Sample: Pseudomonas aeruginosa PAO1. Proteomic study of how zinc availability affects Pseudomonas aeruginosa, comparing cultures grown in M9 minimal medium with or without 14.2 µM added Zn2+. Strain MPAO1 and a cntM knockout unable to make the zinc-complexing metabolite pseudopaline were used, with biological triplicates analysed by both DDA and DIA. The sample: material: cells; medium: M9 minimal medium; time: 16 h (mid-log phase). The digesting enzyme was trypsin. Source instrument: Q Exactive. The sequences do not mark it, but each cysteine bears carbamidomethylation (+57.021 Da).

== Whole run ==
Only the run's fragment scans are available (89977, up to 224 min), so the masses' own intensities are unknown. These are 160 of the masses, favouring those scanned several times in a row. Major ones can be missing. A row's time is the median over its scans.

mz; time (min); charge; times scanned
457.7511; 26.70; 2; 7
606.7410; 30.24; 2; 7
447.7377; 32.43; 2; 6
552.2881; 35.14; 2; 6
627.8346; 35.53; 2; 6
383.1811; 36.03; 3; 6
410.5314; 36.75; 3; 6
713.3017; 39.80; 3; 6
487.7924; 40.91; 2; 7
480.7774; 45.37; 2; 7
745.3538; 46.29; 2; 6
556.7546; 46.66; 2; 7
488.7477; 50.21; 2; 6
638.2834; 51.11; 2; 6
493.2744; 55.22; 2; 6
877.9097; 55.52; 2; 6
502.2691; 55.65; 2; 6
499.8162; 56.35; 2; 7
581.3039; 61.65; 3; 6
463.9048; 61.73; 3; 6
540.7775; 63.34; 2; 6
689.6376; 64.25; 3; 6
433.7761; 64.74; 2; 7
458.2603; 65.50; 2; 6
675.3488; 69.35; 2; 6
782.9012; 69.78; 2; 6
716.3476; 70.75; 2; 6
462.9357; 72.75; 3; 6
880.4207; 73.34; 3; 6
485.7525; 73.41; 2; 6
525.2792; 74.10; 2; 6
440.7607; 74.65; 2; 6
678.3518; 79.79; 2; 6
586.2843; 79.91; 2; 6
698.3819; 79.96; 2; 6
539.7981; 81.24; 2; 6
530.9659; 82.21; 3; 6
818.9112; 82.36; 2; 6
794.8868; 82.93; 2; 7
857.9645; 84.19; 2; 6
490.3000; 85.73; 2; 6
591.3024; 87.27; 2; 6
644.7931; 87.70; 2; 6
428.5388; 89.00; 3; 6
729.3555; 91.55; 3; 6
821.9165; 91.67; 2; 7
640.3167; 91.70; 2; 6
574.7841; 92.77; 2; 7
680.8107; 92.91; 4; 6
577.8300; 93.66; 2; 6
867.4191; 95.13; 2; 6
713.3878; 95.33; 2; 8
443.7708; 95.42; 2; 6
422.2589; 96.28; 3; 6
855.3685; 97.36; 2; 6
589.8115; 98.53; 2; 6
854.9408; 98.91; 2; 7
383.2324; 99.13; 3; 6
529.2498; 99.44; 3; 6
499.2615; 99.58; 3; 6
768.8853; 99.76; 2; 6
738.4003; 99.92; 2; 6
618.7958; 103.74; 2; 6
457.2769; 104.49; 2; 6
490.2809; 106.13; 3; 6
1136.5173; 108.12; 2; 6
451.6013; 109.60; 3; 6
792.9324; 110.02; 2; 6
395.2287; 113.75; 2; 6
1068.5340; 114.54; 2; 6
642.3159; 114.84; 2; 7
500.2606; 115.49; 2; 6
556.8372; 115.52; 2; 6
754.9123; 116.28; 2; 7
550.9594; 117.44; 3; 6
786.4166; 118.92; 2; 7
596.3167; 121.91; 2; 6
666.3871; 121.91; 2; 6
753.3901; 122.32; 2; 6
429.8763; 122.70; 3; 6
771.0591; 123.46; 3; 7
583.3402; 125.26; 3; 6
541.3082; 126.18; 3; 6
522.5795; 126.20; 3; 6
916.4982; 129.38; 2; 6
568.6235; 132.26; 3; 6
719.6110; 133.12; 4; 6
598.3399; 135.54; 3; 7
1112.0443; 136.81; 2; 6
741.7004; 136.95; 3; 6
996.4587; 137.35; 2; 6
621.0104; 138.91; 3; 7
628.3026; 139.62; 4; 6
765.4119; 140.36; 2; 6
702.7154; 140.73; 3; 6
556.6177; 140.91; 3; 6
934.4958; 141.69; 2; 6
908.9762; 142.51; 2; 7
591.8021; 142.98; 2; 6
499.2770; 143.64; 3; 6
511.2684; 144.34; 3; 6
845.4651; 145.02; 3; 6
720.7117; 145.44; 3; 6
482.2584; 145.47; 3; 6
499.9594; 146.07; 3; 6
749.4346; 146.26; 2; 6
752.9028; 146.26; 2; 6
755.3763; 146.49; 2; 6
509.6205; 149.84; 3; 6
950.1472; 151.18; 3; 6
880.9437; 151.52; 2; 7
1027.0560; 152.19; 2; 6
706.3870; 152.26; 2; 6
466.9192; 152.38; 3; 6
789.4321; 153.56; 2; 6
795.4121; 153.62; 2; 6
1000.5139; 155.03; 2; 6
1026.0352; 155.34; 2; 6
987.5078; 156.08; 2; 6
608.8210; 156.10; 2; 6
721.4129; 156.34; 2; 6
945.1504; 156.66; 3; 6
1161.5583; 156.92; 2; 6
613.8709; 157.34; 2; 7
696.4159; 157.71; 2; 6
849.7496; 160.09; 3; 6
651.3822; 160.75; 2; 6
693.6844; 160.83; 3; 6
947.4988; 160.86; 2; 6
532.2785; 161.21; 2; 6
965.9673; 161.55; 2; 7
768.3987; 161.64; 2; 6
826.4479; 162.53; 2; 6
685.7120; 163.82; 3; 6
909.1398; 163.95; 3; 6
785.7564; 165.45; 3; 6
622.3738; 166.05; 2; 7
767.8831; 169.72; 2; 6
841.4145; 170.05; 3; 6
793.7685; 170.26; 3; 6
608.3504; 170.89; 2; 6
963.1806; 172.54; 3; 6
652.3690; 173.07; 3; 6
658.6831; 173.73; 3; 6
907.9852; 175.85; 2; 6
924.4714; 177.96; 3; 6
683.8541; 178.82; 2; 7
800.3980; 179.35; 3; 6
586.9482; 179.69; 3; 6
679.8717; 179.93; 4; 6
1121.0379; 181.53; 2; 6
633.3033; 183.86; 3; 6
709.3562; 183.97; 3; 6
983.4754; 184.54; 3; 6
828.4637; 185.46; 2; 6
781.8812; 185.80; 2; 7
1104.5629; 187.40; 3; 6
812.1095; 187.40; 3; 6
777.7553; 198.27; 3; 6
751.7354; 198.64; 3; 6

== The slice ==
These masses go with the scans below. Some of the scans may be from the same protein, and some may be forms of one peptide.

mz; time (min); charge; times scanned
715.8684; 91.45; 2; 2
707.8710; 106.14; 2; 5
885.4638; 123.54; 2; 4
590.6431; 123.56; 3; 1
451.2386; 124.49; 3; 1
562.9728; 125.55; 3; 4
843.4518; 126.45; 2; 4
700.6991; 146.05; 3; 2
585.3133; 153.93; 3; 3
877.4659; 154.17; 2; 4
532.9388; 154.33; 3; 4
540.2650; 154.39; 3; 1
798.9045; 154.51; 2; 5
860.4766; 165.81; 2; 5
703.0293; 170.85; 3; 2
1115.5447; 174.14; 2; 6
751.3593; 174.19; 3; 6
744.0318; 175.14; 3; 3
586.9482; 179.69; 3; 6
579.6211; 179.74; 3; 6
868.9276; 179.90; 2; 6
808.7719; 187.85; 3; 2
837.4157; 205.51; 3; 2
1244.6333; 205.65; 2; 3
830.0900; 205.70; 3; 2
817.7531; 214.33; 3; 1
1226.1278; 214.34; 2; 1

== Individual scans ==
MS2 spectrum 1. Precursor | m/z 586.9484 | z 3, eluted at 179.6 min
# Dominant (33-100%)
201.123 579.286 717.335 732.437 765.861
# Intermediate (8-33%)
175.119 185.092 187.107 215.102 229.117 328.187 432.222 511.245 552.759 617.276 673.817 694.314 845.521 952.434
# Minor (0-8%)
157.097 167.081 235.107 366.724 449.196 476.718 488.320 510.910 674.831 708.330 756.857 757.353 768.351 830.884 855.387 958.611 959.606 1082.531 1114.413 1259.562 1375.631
Ions assigned: 157.097 int. PS-CO; 167.081 int. PS-H2O; 175.119 y1; 185.092 int. PS; 187.107 int. VD-CO; 201.123 a2; 215.102 int. VD; 229.117 b2; 432.222 y4; 449.196 int. PSLE(+21.98); 510.910 y14(3+); 511.245 y14(3+)+i; 579.286 y5; 617.276 y11(2+); 673.817 y12(2+); 694.314 y6; 708.330 y13-H2O(2+); 717.335 y13(2+); 756.857 y14-H2O(2+); 757.353 y14-NH3(2+); 765.861 y14(2+); 1082.531 y10
Candidate: VEPSLEAAFVDFGAER plus a sodium ion in place of a proton (+21.982 Da), site not determined (confidence 0.90)
Source protein: Ribonuclease E (rne, Q9HZM8)

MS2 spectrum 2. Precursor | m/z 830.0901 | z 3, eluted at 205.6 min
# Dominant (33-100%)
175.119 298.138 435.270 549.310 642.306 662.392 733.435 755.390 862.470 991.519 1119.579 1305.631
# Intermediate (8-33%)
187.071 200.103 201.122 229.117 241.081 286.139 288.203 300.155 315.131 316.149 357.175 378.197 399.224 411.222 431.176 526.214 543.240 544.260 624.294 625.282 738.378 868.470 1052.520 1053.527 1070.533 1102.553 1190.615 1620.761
Ions assigned: 175.119 y1; 187.071 int. GE; 200.103 int. AQ; 201.122 int. SI; 229.117 int. DI; 286.139 int. DIG; 288.203 y2; 298.138 int. IDS-H2O; 300.155 int. IGE; 315.131 int. DAQ; 316.149 int. IDS; 357.175 b3; 399.224 int. IGEV; 431.176 int. DSID; 435.270 y3; 526.214 b5-NH3; 543.240 b5; 549.310 y4; 624.294 b6-H2O; 625.282 b6-NH3; 642.306 b6; 662.392 y5; 733.435 y6; 755.390 b7; 862.470 y7; 868.470 b8; 991.519 y8; 1052.520 b10-H2O; 1053.527 b10-H2O+i; 1070.533 b10; 1102.553 y9-NH3; 1119.579 y9; 1190.615 y10; 1305.631 y11; 1620.761 y14
Candidate: QDIGEVLIDSIDAQEEALNFIR (confidence 0.99)
Source protein: Ribonuclease E (rne, Q9HZM8)

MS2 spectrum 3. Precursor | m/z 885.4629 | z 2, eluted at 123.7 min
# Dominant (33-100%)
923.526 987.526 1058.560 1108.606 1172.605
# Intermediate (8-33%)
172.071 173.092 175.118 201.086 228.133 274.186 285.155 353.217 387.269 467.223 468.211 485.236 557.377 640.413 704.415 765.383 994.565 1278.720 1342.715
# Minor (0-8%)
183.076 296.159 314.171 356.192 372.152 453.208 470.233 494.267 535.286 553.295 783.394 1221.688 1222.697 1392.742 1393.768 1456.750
Ions assigned: 172.071 int. NG; 173.092 a2; 175.118 y1; 183.076 b2-H2O; 201.086 b2; 228.133 int. LN; 274.186 y2; 285.155 int. LNG; 296.159 b3-H2O; 314.171 b3; 356.192 int. ALNG; 387.269 y3; 467.223 b5-H2O; 468.211 b5-NH3; 485.236 b5; 494.267 y9(2+); 557.377 y5; 640.413 y6-CH4SO; 704.415 y6; 765.383 b8-H2O; 783.394 b8; 923.526 y9-CH4SO; 987.526 y9; 994.565 y10-CH4SO; 1058.560 y10; 1108.606 y11-CH4SO; 1172.605 y11; 1221.688 y12-CH4SO; 1278.720 y13-CH4SO; 1342.715 y13; 1456.750 y14
Candidate: EALNGLNAPADM(+15.99)GLIVR (confidence 0.99)
Source protein: Ribonuclease E (rne, Q9HZM8)

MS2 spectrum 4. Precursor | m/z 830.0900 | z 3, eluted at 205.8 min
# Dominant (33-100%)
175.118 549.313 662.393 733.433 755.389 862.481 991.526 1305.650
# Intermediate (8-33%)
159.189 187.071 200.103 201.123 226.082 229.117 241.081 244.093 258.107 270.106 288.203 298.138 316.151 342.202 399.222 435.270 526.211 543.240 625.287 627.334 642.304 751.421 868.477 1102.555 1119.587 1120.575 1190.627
Same precursor as scan 2 and at about the same time. The peaks in common include that scan's y4, y5, y6, y7, y8, y9, y10 and y11.
Ions assigned: 175.118 y1; 187.071 int. GE; 200.103 int. AQ; 201.123 int. SI; 226.082 b2-H2O; 229.117 int. DI; 244.093 b2; 258.107 int. QE; 288.203 y2; 298.138 int. IDS-H2O; 316.151 int. IDS; 342.202 int. EVL; 399.222 int. IGEV; 435.270 y3; 526.211 b5-NH3; 543.240 b5; 549.313 y4; 625.287 b6-NH3; 642.304 b6; 662.393 y5; 733.433 y6; 755.389 b7; 862.481 y7; 868.477 b8; 991.526 y8; 1102.555 y9-NH3; 1119.587 y9; 1190.627 y10; 1305.650 y11
Candidate: QDIGEVLIDSIDAQEEALNFIR (confidence 0.99)
Source protein: Ribonuclease E (rne, Q9HZM8)

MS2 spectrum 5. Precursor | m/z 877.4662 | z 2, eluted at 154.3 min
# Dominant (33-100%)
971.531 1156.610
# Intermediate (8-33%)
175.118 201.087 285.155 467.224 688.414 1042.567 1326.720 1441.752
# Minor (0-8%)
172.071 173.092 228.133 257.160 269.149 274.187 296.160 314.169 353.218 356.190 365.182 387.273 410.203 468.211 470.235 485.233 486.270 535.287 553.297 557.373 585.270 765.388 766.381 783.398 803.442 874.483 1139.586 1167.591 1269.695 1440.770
Relative to scan 3, this peptide measures about 15.99 Da lighter. The peaks in common include that scan's b2, b3, b5, b8, y1, y2, y3 and y5. Shifted by that mass, divided by the ion's charge: scan 3's y6 to 688.414, y9 to 971.531, y9(2+) to 486.270, y10 to 1042.567, y11 to 1156.610.
Ions assigned: 172.071 int. NG; 173.092 a2; 175.118 y1; 201.087 b2; 228.133 int. LN; 257.160 y2-NH3; 274.187 y2; 285.155 int. LNG; 296.160 b3-H2O; 314.169 b3; 356.190 int. ALNG; 387.273 y3; 410.203 b4-H2O; 467.224 b5-H2O; 468.211 b5-NH3; 485.233 b5; 486.270 y9(2+); 557.373 y5; 585.270 int. PADMGL; 688.414 y6; 765.388 b8-H2O; 783.398 b8; 803.442 y7; 874.483 y8; 971.531 y9; 1042.567 y10; 1139.586 y11-NH3; 1156.610 y11; 1269.695 y12; 1326.720 y13; 1440.770 y14
Candidate: EALNGLNAPADMGLIVR (confidence 0.99)
Source protein: Ribonuclease E (rne, Q9HZM8)

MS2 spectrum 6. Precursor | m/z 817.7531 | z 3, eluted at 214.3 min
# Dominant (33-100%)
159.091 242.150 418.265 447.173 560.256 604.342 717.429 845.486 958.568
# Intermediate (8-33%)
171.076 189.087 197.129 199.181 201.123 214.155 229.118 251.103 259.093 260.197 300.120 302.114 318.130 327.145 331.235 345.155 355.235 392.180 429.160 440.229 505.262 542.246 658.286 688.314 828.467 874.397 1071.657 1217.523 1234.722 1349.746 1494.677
Ions assigned: 159.091 Imm-W; 171.076 b2-H2O; 189.087 b2; 201.123 y4-NH3(2+); 214.155 int. LQ-CO; 229.118 int. DL; 242.150 int. LQ; 259.093 int. EE; 260.197 y2; 300.120 b3-H2O; 302.114 int. WD; 318.130 b3; 327.145 int. WSA-H2O; 331.235 y3; 345.155 int. WSA; 355.235 int. LLQ; 392.180 int. LDY; 418.265 y4; 429.160 b4-H2O; 447.173 b4; 505.262 int. LDYL; 542.246 b5-H2O; 560.256 b5; 604.342 y5; 688.314 b6; 717.429 y6; 828.467 y7-NH3; 845.486 y7; 874.397 b7; 958.568 y8; 1071.657 y9; 1217.523 b10; 1234.722 y10; 1349.746 y11
Candidate: STEELQWDLDYLLQLWSAIK (confidence 0.99)
Source protein: Ribonuclease E (rne, Q9HZM8)

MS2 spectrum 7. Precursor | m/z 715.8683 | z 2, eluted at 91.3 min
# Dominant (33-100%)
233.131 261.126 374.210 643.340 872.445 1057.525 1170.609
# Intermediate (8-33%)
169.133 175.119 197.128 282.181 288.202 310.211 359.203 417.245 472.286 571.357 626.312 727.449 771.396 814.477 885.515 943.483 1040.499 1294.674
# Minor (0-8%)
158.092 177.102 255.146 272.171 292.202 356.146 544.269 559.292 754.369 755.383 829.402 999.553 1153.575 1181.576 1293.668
Ions assigned: 158.092 y1-NH3; 175.119 y1; 197.128 b2-CH4SO; 233.131 a2; 261.126 b2; 288.202 y2; 310.211 b3-CH4SO; 356.146 int. PEE; 374.210 b3; 417.245 y3; 559.292 b5; 626.312 y5-NH3; 643.340 y5; 754.369 y6-NH3; 771.396 y6; 872.445 y7; 943.483 y8; 1040.499 y9-NH3; 1057.525 y9; 1153.575 y10-NH3; 1170.609 y10
Candidate: M(+15.99)LINATQPEELR (confidence 0.99)
Source protein: Ribonuclease E (rne, Q9HZM8)
Probably mixed in: GFGGNNASGVVLSPR, 2+, precursor 716.37. Ions: 272.171 y2; 359.203 y3; 472.286 y4; 571.357 y5; 727.449 y7; 814.477 y8; 885.515 y9; 999.553 y10

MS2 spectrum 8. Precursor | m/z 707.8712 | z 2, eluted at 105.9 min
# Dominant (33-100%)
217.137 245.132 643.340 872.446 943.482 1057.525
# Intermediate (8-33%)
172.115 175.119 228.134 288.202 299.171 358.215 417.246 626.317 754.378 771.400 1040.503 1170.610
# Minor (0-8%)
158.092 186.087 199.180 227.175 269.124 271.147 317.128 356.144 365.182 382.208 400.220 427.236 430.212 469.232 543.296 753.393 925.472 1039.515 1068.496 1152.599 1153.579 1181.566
Relative to scan 7, this peptide measures about 15.99 Da lighter. Recurring here: that scan's y2, y3, y5, y6, y7, y8, y9 and y10. Moved by the same mass: that scan's b2 to 245.132, b3 to 358.215, b5 to 543.296.
Ions assigned: 158.092 y1-NH3; 175.119 y1; 186.087 int. NA; 199.180 int. LI-CO; 217.137 a2; 227.175 int. LI; 228.134 int. IN; 245.132 b2; 288.202 y2; 299.171 int. INA; 356.144 int. PEE; 358.215 b3; 400.220 y3-NH3; 417.246 y3; 469.232 int. PEEL; 543.296 b5; 626.317 y5-NH3; 643.340 y5; 753.393 y6-H2O; 771.400 y6; 872.446 y7; 925.472 y8-H2O; 943.482 y8; 1039.515 y9-H2O; 1040.503 y9-NH3; 1057.525 y9; 1152.599 y10-H2O; 1153.579 y10-NH3; 1170.610 y10
Candidate: MLINATQPEELR (confidence 0.99)
Source protein: Ribonuclease E (rne, Q9HZM8)

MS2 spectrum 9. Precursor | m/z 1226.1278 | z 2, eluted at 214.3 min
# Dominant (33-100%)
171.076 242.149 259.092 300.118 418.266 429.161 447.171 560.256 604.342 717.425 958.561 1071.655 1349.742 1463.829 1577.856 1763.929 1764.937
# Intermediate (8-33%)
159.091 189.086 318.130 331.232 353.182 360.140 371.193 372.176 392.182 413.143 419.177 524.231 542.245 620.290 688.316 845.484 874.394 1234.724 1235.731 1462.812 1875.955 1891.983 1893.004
The same neutral mass as scan 6, at another charge and at about the same time. Shared peaks include that scan's y4, y5, y6, y7, y8, y9, y10 and y11.
Ions assigned: 159.091 Imm-W; 171.076 b2-H2O; 189.086 b2; 242.149 int. LQ; 259.092 int. EE; 300.118 b3-H2O; 318.130 b3; 331.232 y3; 353.182 int. ELQ-H2O; 360.140 int. TEE; 371.193 int. ELQ; 372.176 int. EEL; 392.182 int. LDY; 418.266 y4; 419.177 a4; 429.161 b4-H2O; 447.171 b4; 542.245 b5-H2O; 560.256 b5; 604.342 y5; 688.316 b6; 717.425 y6; 845.484 y7; 874.394 b7; 958.561 y8; 1071.655 y9; 1234.724 y10; 1235.731 y10+i; 1349.742 y11; 1462.812 y12; 1577.856 y13; 1763.929 y14; 1764.937 y14+i; 1891.983 y15
Candidate: STEELQWDLDYLLQLWSAIK (confidence 0.99)
Source protein: Ribonuclease E (rne, Q9HZM8)

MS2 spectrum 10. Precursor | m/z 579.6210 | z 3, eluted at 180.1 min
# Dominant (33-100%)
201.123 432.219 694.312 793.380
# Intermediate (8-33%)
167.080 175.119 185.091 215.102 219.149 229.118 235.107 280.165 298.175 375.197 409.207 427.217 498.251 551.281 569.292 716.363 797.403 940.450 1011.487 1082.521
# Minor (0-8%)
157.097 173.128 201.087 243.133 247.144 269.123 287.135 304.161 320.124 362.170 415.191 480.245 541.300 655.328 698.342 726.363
Compared with scan 1, this peptide measures about 21.98 Da lighter. Recurring here: that scan's b2, y1, y4, y6 and y10.
Ions assigned: 157.097 int. PS-CO; 167.080 int. PS-H2O; 175.119 y1; 185.091 int. PS; 201.087 int. EA; 201.123 a2; 215.102 int. VD; 219.149 int. FV-CO; 229.118 b2; 243.133 int. LE; 247.144 int. FV; 287.135 y2-NH3; 298.175 a3; 304.161 y2; 320.124 int. DFG; 362.170 int. FVD; 375.197 y3; 415.191 y4-NH3; 427.217 int. EPSL; 432.219 y4; 498.251 int. PSLEA; 569.292 int. PSLEAA; 655.328 b6; 694.312 y6; 726.363 b7; 793.380 y7; 797.403 b8; 940.450 y8; 1011.487 y9; 1082.521 y10
Candidate: VEPSLEAAFVDFGAER (confidence 0.99)
Source protein: Ribonuclease E (rne, Q9HZM8)

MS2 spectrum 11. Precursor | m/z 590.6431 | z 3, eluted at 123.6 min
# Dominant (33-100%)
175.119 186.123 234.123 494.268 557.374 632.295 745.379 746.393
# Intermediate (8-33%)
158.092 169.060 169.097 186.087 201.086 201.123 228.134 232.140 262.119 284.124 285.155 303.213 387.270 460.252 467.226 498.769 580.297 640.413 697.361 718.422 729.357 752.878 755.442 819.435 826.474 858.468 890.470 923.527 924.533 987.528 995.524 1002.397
The same neutral mass as scan 3, at another charge and at about the same time. Shared peaks include that scan's b2, y1, y3, y5, y9 and y9(2+).
Ions assigned: 158.092 y1-NH3; 175.119 y1; 201.086 b2; 284.124 int. PAD; 285.155 int. LNG; 387.270 y3; 467.226 b5-H2O; 494.268 y9(2+); 557.374 y5; 640.413 y6-CH4SO; 755.442 y7-CH4SO; 819.435 y7; 826.474 y8-CH4SO; 890.470 y8; 923.527 y9-CH4SO; 924.533 y9-CH4SO+i; 987.528 y9
Candidate: EALNGLNAPADM(+15.99)GLIVR (confidence 0.90)
Source protein: Ribonuclease E (rne, Q9HZM8)
Probably mixed in: ANQSEVM(+15.99)HIIGDVEGR, 3+, precursor 590.95. Ions: 186.087 b2; 232.140 y2; 460.252 y4; 632.295 y6; 745.379 y7; 858.468 y8; 995.524 y9

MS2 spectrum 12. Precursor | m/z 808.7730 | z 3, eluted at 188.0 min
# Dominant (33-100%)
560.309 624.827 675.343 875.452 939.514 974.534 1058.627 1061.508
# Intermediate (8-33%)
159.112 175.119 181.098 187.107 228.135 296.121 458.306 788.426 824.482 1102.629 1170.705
Ions assigned: 159.112 int. VS-CO; 175.119 y1; 187.107 int. VS; 228.135 int. IN; 560.309 y5; 675.343 y6; 788.426 y7; 824.482 b9; 875.452 y8; 939.514 b10; 974.534 y9
Candidate: LPSGGSIVIDPTEALVSIDINSAR (confidence 0.90)
Source protein: Ribonuclease E (rne, Q9HZM8)

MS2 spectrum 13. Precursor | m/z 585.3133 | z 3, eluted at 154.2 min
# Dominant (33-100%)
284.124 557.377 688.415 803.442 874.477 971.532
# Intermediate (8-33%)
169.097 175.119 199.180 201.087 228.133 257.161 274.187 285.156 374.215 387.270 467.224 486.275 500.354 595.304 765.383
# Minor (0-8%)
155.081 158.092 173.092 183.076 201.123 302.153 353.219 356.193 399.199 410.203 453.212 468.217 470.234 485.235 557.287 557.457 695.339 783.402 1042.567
Same neutral mass as scan 5, at another charge and at about the same time. Recurring here: that scan's y3, y5, y6, y7, y8, y9, y9(2+) and y10.
Ions assigned: 158.092 y1-NH3; 169.097 int. AP; 173.092 a2; 175.119 y1; 183.076 b2-H2O; 201.087 b2; 228.133 int. LN; 257.161 y2-NH3; 274.187 y2; 284.124 int. PAD; 285.156 int. LNG; 302.153 int. MGL; 356.193 int. ALNG; 387.270 y3; 399.199 int. NGLN; 410.203 b4-H2O; 467.224 b5-H2O; 485.235 b5; 486.275 y9(2+); 500.354 y4; 557.377 y5; 688.415 y6; 695.339 b7-NH3; 765.383 b8-H2O; 783.402 b8; 803.442 y7; 874.477 y8; 971.532 y9; 1042.567 y10
Candidate: EALNGLNAPADMGLIVR (confidence 0.99)
Source protein: Ribonuclease E (rne, Q9HZM8)

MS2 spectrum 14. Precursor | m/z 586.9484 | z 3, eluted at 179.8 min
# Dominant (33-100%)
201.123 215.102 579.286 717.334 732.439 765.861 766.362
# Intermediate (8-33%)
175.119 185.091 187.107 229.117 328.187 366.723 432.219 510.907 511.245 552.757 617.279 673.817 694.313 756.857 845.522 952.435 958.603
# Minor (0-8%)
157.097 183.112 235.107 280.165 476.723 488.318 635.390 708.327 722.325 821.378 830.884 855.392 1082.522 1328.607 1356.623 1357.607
The same precursor as scan 1 and at about the same time. The peaks in common include scan 1's y5, y6, y10, y11(2+), y12(2+), y13(2+), y14(2+) and y14(3+).
Ions assigned: 157.097 int. PS-CO; 175.119 y1; 185.091 int. PS; 187.107 int. VD-CO; 201.123 a2; 215.102 int. VD; 229.117 b2; 432.219 y4; 510.907 y14(3+); 511.245 y14(3+)+i; 579.286 y5; 617.279 y11(2+); 673.817 y12(2+); 694.313 y6; 708.327 y13-H2O(2+); 717.334 y13(2+); 756.857 y14-H2O(2+); 765.861 y14(2+); 766.362 y14(2+)+i; 821.378 y15-H2O(2+); 1082.522 y10
Candidate: VEPSLEAAFVDFGAER plus a sodium ion in place of a proton (+21.982 Da), site not determined (confidence 0.90)
Source protein: Ribonuclease E (rne, Q9HZM8)

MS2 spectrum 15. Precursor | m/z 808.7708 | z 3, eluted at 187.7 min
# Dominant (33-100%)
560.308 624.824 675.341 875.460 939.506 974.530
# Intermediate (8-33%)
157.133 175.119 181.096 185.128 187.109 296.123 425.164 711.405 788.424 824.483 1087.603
The same precursor as scan 12 and at about the same time. Shared peaks include that scan's b9, b10, y1, y5, y6, y7, y8 and y9.
Ions assigned: 157.133 int. AL-CO; 175.119 y1; 185.128 int. AL; 187.109 int. VS; 560.308 y5; 675.341 y6; 711.405 b8; 788.424 y7; 824.483 b9; 875.460 y8; 939.506 b10; 974.530 y9; 1087.603 y10
Candidate: LPSGGSIVIDPTEALVSIDINSAR (confidence 0.90)
Source protein: Ribonuclease E (rne, Q9HZM8)

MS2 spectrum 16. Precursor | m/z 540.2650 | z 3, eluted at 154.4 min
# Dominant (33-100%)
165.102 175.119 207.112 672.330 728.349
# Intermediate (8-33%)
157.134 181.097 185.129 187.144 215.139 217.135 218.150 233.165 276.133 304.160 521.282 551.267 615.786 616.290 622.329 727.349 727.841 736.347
Ions assigned: 175.119 y1; 276.133 b2; 521.282 y4; 551.267 y9(2+); 615.786 y10(2+); 616.290 y10(2+)+i; 622.329 y5; 672.330 y11(2+); 727.349 y12-H2O(2+); 727.841 y12-NH3(2+)
Candidate: FQIESQIETAFQR plus a sodium ion in place of a proton (+21.982 Da), site not determined (confidence 0.90)
Source protein: Ribonuclease E (rne, Q9HZM8)

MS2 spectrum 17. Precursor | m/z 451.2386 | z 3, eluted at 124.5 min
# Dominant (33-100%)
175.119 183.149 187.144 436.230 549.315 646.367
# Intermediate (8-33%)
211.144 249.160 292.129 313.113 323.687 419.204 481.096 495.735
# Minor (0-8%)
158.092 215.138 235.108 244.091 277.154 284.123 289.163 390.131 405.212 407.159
Ions assigned: 158.092 y1-NH3; 175.119 y1; 183.149 int. PL-CO; 211.144 int. PL; 244.091 int. QD; 249.160 a2; 277.154 b2; 289.163 y2; 292.129 int. YQ; 323.687 y5(2+); 405.212 b3; 407.159 int. YQD; 419.204 y3-NH3; 436.230 y3; 549.315 y4; 646.367 y5
Candidate: LYQDSVPLFNR (confidence 0.99)
Source protein: Ribonuclease E (rne, Q9HZM8)

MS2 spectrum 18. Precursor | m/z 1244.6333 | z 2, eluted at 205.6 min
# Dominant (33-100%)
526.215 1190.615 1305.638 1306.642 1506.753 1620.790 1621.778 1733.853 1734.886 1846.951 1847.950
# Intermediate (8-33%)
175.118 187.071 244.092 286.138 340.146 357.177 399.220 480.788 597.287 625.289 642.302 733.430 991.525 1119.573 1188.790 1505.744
The same neutral mass as scan 2, in a different charge state and at about the same time. Recurring here: scan 2's b6, y1, y6, y8, y9, y10, y11 and y14.
Ions assigned: 175.118 y1; 187.071 int. GE; 244.092 b2; 286.138 int. DIG; 340.146 b3-NH3; 357.177 b3; 399.220 int. IGEV; 526.215 b5-NH3; 625.289 b6-NH3; 642.302 b6; 733.430 y6; 991.525 y8; 1119.573 y9; 1190.615 y10; 1305.638 y11; 1306.642 y11+i; 1505.744 y13; 1620.790 y14; 1733.853 y15; 1846.951 y16; 1847.950 y16+i
Candidate: QDIGEVLIDSIDAQEEALNFIR (confidence 0.99)
Source protein: Ribonuclease E (rne, Q9HZM8)

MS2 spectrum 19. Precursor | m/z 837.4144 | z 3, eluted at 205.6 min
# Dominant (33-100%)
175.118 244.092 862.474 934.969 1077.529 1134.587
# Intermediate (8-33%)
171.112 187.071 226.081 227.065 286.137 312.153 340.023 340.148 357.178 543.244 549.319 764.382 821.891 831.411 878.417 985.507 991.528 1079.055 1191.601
Against scan 18, this peptide measures about 21.97 Da heavier. Shared peaks include that scan's b2, b3, y1 and y8.
Ions assigned: 171.112 int. IG; 175.118 y1; 187.071 int. GE; 226.081 b2-H2O; 227.065 b2-NH3; 244.092 b2; 340.148 b3-NH3; 357.178 b3; 543.244 b5; 549.319 y4; 764.382 y13(2+); 821.891 y14(2+); 831.411 precursor-H2O(3+); 862.474 y7; 878.417 y15(2+); 934.969 y16(2+); 991.528 y8; 1077.529 y19(2+); 1191.601 y21(2+)
Candidate: QDIGEVLIDSIDAQEEALNFIR and a sodium ion in place of a proton (+21.982 Da), position not fixed by the fragments (confidence 0.90)
Source protein: Ribonuclease E (rne, Q9HZM8)

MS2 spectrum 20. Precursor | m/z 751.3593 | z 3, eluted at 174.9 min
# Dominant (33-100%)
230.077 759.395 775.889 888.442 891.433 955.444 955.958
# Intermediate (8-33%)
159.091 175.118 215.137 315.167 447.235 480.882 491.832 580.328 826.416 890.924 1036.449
Ions assigned: none
Candidate: no peptide assigned

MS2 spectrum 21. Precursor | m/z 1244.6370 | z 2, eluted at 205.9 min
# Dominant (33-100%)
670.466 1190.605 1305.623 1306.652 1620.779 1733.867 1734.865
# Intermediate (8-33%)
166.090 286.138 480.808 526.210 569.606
The same precursor as scan 18 and at about the same time. Recurring here: that scan's y10, y11, y14 and y15.
Ions assigned: 286.138 int. DIG; 526.210 b5-NH3; 1190.605 y10; 1305.623 y11; 1620.779 y14; 1733.867 y15; 1734.865 y15+i
Candidate: QDIGEVLIDSIDAQEEALNFIR (confidence 0.60)
Source protein: Ribonuclease E (rne, Q9HZM8), if the peptide is right

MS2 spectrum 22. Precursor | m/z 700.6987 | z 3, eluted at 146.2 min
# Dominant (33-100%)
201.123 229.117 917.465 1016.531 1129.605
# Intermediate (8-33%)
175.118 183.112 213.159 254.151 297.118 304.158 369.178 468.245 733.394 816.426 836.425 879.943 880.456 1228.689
Ions assigned: 175.118 y1; 201.123 a2; 213.159 int. VL; 229.117 b2; 304.158 y2; 836.425 y14(2+); 879.943 y15(2+); 917.465 y7; 1016.531 y8; 1129.605 y9; 1228.689 y10
Candidate: EVLSEGQEVIVQVEKEER (confidence 0.99)
Source protein: Ribonuclease E (rne, Q9HZM8)

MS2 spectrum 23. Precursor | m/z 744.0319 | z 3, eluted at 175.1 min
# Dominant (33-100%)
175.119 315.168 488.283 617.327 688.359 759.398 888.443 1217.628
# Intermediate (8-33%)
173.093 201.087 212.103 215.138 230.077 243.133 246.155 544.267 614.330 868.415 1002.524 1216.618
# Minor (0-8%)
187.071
Ions assigned: 173.093 int. TA; 175.119 y1; 201.087 int. EA; 215.138 int. IE-CO; 230.077 b3; 243.133 int. IE; 246.155 y2; 488.283 y4; 617.327 y5; 688.359 y6; 759.398 y7; 888.443 y8; 1216.618 y11
Candidate: GGDIEETALQTNLEAAEEIAR (confidence 0.90)
Source protein: Ribonuclease E (rne, Q9HZM8)

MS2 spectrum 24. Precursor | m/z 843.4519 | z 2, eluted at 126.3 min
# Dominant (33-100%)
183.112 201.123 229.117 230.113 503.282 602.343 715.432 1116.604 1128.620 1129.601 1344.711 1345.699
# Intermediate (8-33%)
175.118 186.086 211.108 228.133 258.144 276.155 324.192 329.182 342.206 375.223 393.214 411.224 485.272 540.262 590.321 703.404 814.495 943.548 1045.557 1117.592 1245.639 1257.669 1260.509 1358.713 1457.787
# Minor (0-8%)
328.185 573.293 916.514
Against scan 22, this peptide measures about 414.19 Da lighter. Shared peaks include scan 22's b2. Moved by the same mass: that scan's y7 to 503.282 (y4 here), y8 to 602.343 (y5 here), y9 to 715.432 (y6 here), y10 to 814.495 (y7 here).
Ions assigned: 186.086 int. GQ; 201.123 a2; 211.108 b2-H2O; 228.133 int. VQ; 229.117 b2; 258.144 y2-H2O; 276.155 y2; 324.192 b3-H2O; 342.206 b3; 375.223 y3; 411.224 b4-H2O; 485.272 y4-H2O; 503.282 y4; 540.262 b5-H2O; 602.343 y5; 715.432 y6; 814.495 y7; 943.548 y8; 1128.620 y10; 1257.669 y11; 1344.711 y12; 1457.787 y13
Candidate: EVLSEGQEVIVQVEK (confidence 0.99)
Source protein: Ribonuclease E (rne, Q9HZM8)

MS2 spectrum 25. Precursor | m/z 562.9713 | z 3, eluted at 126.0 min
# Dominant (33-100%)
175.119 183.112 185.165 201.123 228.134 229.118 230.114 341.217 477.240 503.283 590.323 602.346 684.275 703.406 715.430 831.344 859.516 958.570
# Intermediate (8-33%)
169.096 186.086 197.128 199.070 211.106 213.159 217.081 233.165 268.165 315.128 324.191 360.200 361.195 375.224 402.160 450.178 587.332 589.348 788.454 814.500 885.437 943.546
Ions assigned: 201.123 a2; 211.106 b2-H2O; 229.118 b2; 315.128 int. EGQ; 324.191 b3-H2O; 341.217 int. IVQ; 375.224 y3; 402.160 int. SEGQ; 503.283 y4; 602.346 y5; 715.430 y6; 814.500 y7; 943.546 y8
Candidate: EVLSEGQEVIVQVEK with an M+1 precursor (confidence 0.99)
Source protein: Ribonuclease E (rne, Q9HZM8)

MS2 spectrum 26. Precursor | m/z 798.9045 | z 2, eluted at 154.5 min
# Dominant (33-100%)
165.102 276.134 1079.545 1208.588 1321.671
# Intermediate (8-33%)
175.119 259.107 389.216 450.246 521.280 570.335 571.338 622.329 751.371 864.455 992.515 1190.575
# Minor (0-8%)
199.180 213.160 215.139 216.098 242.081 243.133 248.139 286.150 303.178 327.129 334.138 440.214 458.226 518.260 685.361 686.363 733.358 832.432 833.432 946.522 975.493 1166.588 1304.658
Against scan 16, this peptide measures about 21.98 Da lighter. Shared peaks include scan 16's b2, y1, y4 and y5.
Ions assigned: 175.119 y1; 215.139 int. IE-CO; 216.098 int. SQ; 243.133 int. IE; 248.139 a2; 259.107 b2-NH3; 276.134 b2; 286.150 y2-NH3; 303.178 y2; 389.216 b3; 450.246 y3; 458.226 int. QIES; 518.260 b4; 521.280 y4; 622.329 y5; 751.371 y6; 864.455 y7; 992.515 y8; 1079.545 y9; 1190.575 y10-H2O; 1208.588 y10; 1321.671 y11
Candidate: FQIESQIETAFQR (confidence 0.99)
Source protein: Ribonuclease E (rne, Q9HZM8)

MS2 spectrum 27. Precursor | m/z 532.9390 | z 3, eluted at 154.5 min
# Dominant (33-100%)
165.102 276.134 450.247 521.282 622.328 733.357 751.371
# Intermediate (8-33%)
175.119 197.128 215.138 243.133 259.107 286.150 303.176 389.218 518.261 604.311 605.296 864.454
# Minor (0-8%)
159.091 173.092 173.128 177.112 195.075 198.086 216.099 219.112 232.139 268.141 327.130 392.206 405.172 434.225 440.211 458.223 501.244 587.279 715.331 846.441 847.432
Same neutral mass as scan 26, at another charge and at about the same time. Shared peaks include scan 26's b4, y1, y2, y3, y4, y5, y6 and y7.
Ions assigned: 173.092 int. TA; 175.119 y1; 198.086 int. SQ-H2O; 215.138 int. IE-CO; 216.099 int. SQ; 219.112 int. AF; 243.133 int. IE; 259.107 b2-NH3; 276.134 b2; 286.150 y2-NH3; 303.176 y2; 389.218 b3; 450.247 y3; 458.223 int. QIES; 518.261 b4; 521.282 y4; 587.279 b5-H2O; 604.311 y5-H2O; 605.296 b5; 622.328 y5; 715.331 b6-H2O; 733.357 b6; 751.371 y6; 846.441 b7; 847.432 y7-NH3; 864.454 y7
Candidate: FQIESQIETAFQR (confidence 0.99)
Source protein: Ribonuclease E (rne, Q9HZM8)

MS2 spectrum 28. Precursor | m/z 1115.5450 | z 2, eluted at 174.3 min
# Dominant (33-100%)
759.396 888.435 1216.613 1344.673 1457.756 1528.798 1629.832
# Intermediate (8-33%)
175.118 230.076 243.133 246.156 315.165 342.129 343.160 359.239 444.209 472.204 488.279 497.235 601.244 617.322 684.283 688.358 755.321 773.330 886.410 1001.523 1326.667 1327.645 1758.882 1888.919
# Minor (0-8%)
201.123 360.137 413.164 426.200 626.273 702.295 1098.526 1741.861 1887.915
The same neutral mass as scan 23, in a different charge state. Recurring here: that scan's y1, y2, y4, y5, y6, y7, y8 and y11.
Ions assigned: 175.118 y1; 230.076 b3; 243.133 int. IE; 246.156 y2; 315.165 a4; 342.129 int. EET-H2O; 343.160 b4; 359.239 y3; 360.137 int. EET; 444.209 a5; 472.204 b5; 488.279 y4; 601.244 b6; 617.322 y5; 684.283 b7-H2O; 688.358 y6; 702.295 b7; 755.321 b8-H2O; 759.396 y7; 773.330 b8; 886.410 b9; 888.435 y8; 1001.523 y9; 1216.613 y11; 1326.667 y12-H2O; 1327.645 y12-NH3; 1344.673 y12; 1457.756 y13; 1528.798 y14; 1629.832 y15; 1741.861 y16-NH3; 1758.882 y16; 1887.915 y17
Candidate: GGDIEETALQTNLEAAEEIAR (confidence 0.99)
Source protein: Ribonuclease E (rne, Q9HZM8)

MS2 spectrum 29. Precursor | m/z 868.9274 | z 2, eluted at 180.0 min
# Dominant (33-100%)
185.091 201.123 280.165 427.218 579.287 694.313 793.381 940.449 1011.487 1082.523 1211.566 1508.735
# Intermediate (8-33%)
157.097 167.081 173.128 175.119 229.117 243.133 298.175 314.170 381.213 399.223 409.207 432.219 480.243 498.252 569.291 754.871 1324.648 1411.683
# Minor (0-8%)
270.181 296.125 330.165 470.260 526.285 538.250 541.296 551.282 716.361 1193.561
Same neutral mass as scan 10, at another charge and at about the same time. The peaks in common include scan 10's b2, y1, y4, y6, y7, y8, y9 and y10.
Ions assigned: 157.097 int. PS-CO; 167.081 int. PS-H2O; 175.119 y1; 185.091 int. PS; 201.123 a2; 229.117 b2; 243.133 int. LE; 298.175 a3; 314.170 int. LEA; 330.165 int. SLE; 427.218 int. EPSL; 432.219 y4; 498.252 int. PSLEA; 526.285 b5; 569.291 int. PSLEAA; 579.287 y5; 694.313 y6; 754.871 y14(2+); 793.381 y7; 940.449 y8; 1011.487 y9; 1082.523 y10; 1193.561 y11-H2O; 1211.566 y11; 1324.648 y12; 1411.683 y13; 1508.735 y14
Candidate: VEPSLEAAFVDFGAER (confidence 0.99)
Source protein: Ribonuclease E (rne, Q9HZM8)

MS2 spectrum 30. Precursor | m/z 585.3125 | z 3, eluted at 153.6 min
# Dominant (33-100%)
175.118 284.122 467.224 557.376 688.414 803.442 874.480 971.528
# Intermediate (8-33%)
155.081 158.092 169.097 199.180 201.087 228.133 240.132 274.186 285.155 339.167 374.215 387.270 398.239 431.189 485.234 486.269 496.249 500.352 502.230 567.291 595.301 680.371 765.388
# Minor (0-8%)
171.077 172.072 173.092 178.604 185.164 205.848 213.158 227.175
Same neutral mass as scan 5, at another charge. Shared peaks include scan 5's y2, y3, y5, y6, y7, y8, y9 and y9(2+).
Ions assigned: 158.092 y1-NH3; 169.097 int. AP; 172.072 int. NG; 173.092 a2; 175.118 y1; 185.164 int. IV-CO; 199.180 int. LI-CO; 201.087 b2; 213.158 int. IV; 227.175 int. LI; 228.133 int. LN; 240.132 int. APA; 274.186 y2; 284.122 int. PAD; 285.155 int. LNG; 387.270 y3; 398.239 int. LNGL; 467.224 b5-H2O; 485.234 b5; 486.269 y9(2+); 500.352 y4; 557.376 y5; 688.414 y6; 765.388 b8-H2O; 803.442 y7; 874.480 y8; 971.528 y9
Candidate: EALNGLNAPADMGLIVR (confidence 0.99)
Source protein: Ribonuclease E (rne, Q9HZM8)

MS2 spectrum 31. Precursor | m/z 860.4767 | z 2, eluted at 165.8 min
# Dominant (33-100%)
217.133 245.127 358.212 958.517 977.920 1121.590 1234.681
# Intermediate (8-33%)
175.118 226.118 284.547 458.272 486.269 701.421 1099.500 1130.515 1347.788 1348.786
Ions assigned: 175.118 y1; 217.133 int. PF-CO; 226.118 b3; 245.127 int. PF; 358.212 int. PFL; 458.272 a5; 486.269 b5; 701.421 y6; 958.517 y8; 1121.590 y9; 1234.681 y10; 1347.788 y11
Candidate: GAPFLIYQESNVIIR (confidence 0.99)
Source protein: Ribonuclease E (rne, Q9HZM8)

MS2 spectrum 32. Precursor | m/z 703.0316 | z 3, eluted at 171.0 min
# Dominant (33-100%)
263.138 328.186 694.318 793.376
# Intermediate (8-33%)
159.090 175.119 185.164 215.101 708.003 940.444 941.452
Relative to scan 10, the neutral mass is about 370.23 Da heavier. The peaks in common include scan 10's y1, y6, y7 and y8.
Ions assigned: 175.119 y1; 694.318 y6; 793.376 y7; 940.444 y8; 941.452 y8+i
Candidate: ITRVEPSLEAAFVDFGAER (confidence 0.60)
Source protein: Ribonuclease E (rne, Q9HZM8), if the peptide is right

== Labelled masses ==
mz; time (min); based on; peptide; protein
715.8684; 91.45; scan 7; M(+15.99)LINATQPEELR; rne
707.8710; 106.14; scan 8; MLINATQPEELR; rne
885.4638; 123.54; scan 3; EALNGLNAPADM(+15.99)GLIVR; rne
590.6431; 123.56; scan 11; EALNGLNAPADM(+15.99)GLIVR; rne
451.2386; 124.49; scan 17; LYQDSVPLFNR; rne
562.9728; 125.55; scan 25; EVLSEGQEVIVQVEK with an M+1 precursor; rne
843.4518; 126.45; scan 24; EVLSEGQEVIVQVEK; rne
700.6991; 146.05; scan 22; EVLSEGQEVIVQVEKEER; rne
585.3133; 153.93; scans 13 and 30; EALNGLNAPADMGLIVR; rne
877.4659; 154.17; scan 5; EALNGLNAPADMGLIVR; rne
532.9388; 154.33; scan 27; FQIESQIETAFQR; rne
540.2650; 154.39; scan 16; FQIESQIETAFQR with a sodium ion in place of a proton (+21.982 Da); the site is not settled; rne
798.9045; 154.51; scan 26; FQIESQIETAFQR; rne
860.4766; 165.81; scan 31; GAPFLIYQESNVIIR; rne
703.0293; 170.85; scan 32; ITRVEPSLEAAFVDFGAER (uncertain); rne, if the peptide is right
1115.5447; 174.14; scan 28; GGDIEETALQTNLEAAEEIAR; rne
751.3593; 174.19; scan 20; unassigned; -
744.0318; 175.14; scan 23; GGDIEETALQTNLEAAEEIAR; rne
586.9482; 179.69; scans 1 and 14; VEPSLEAAFVDFGAER plus a sodium ion in place of a proton (+21.982 Da), site not determined; rne
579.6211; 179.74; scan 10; VEPSLEAAFVDFGAER; rne
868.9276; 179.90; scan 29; VEPSLEAAFVDFGAER; rne
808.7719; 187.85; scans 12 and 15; LPSGGSIVIDPTEALVSIDINSAR; rne
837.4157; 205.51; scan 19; QDIGEVLIDSIDAQEEALNFIR with a sodium ion in place of a proton (+21.982 Da); the site is not settled; rne
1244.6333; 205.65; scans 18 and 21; QDIGEVLIDSIDAQEEALNFIR; rne
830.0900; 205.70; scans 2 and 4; QDIGEVLIDSIDAQEEALNFIR; rne
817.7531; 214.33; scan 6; STEELQWDLDYLLQLWSAIK; rne
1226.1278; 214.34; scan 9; STEELQWDLDYLLQLWSAIK; rne

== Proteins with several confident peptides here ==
- Scans 1, 2, 3, 4, 5, 6, 7, 8, 9, 10, 11, 12, 13, 14, 15, 16, 17, 18, 19, 22, 23, 24, 25, 26, 27, 28, 29, 30 and 31: 12 peptides of Ribonuclease E (rne, Q9HZM8). These scans cover residues 4-15, 49-64, 90-107, 151-167, 174-193, 200-214, 222-243, 255-278, 282-305 and 309-329 of its 1057 residues. Scans 21 and 32 may belong here too.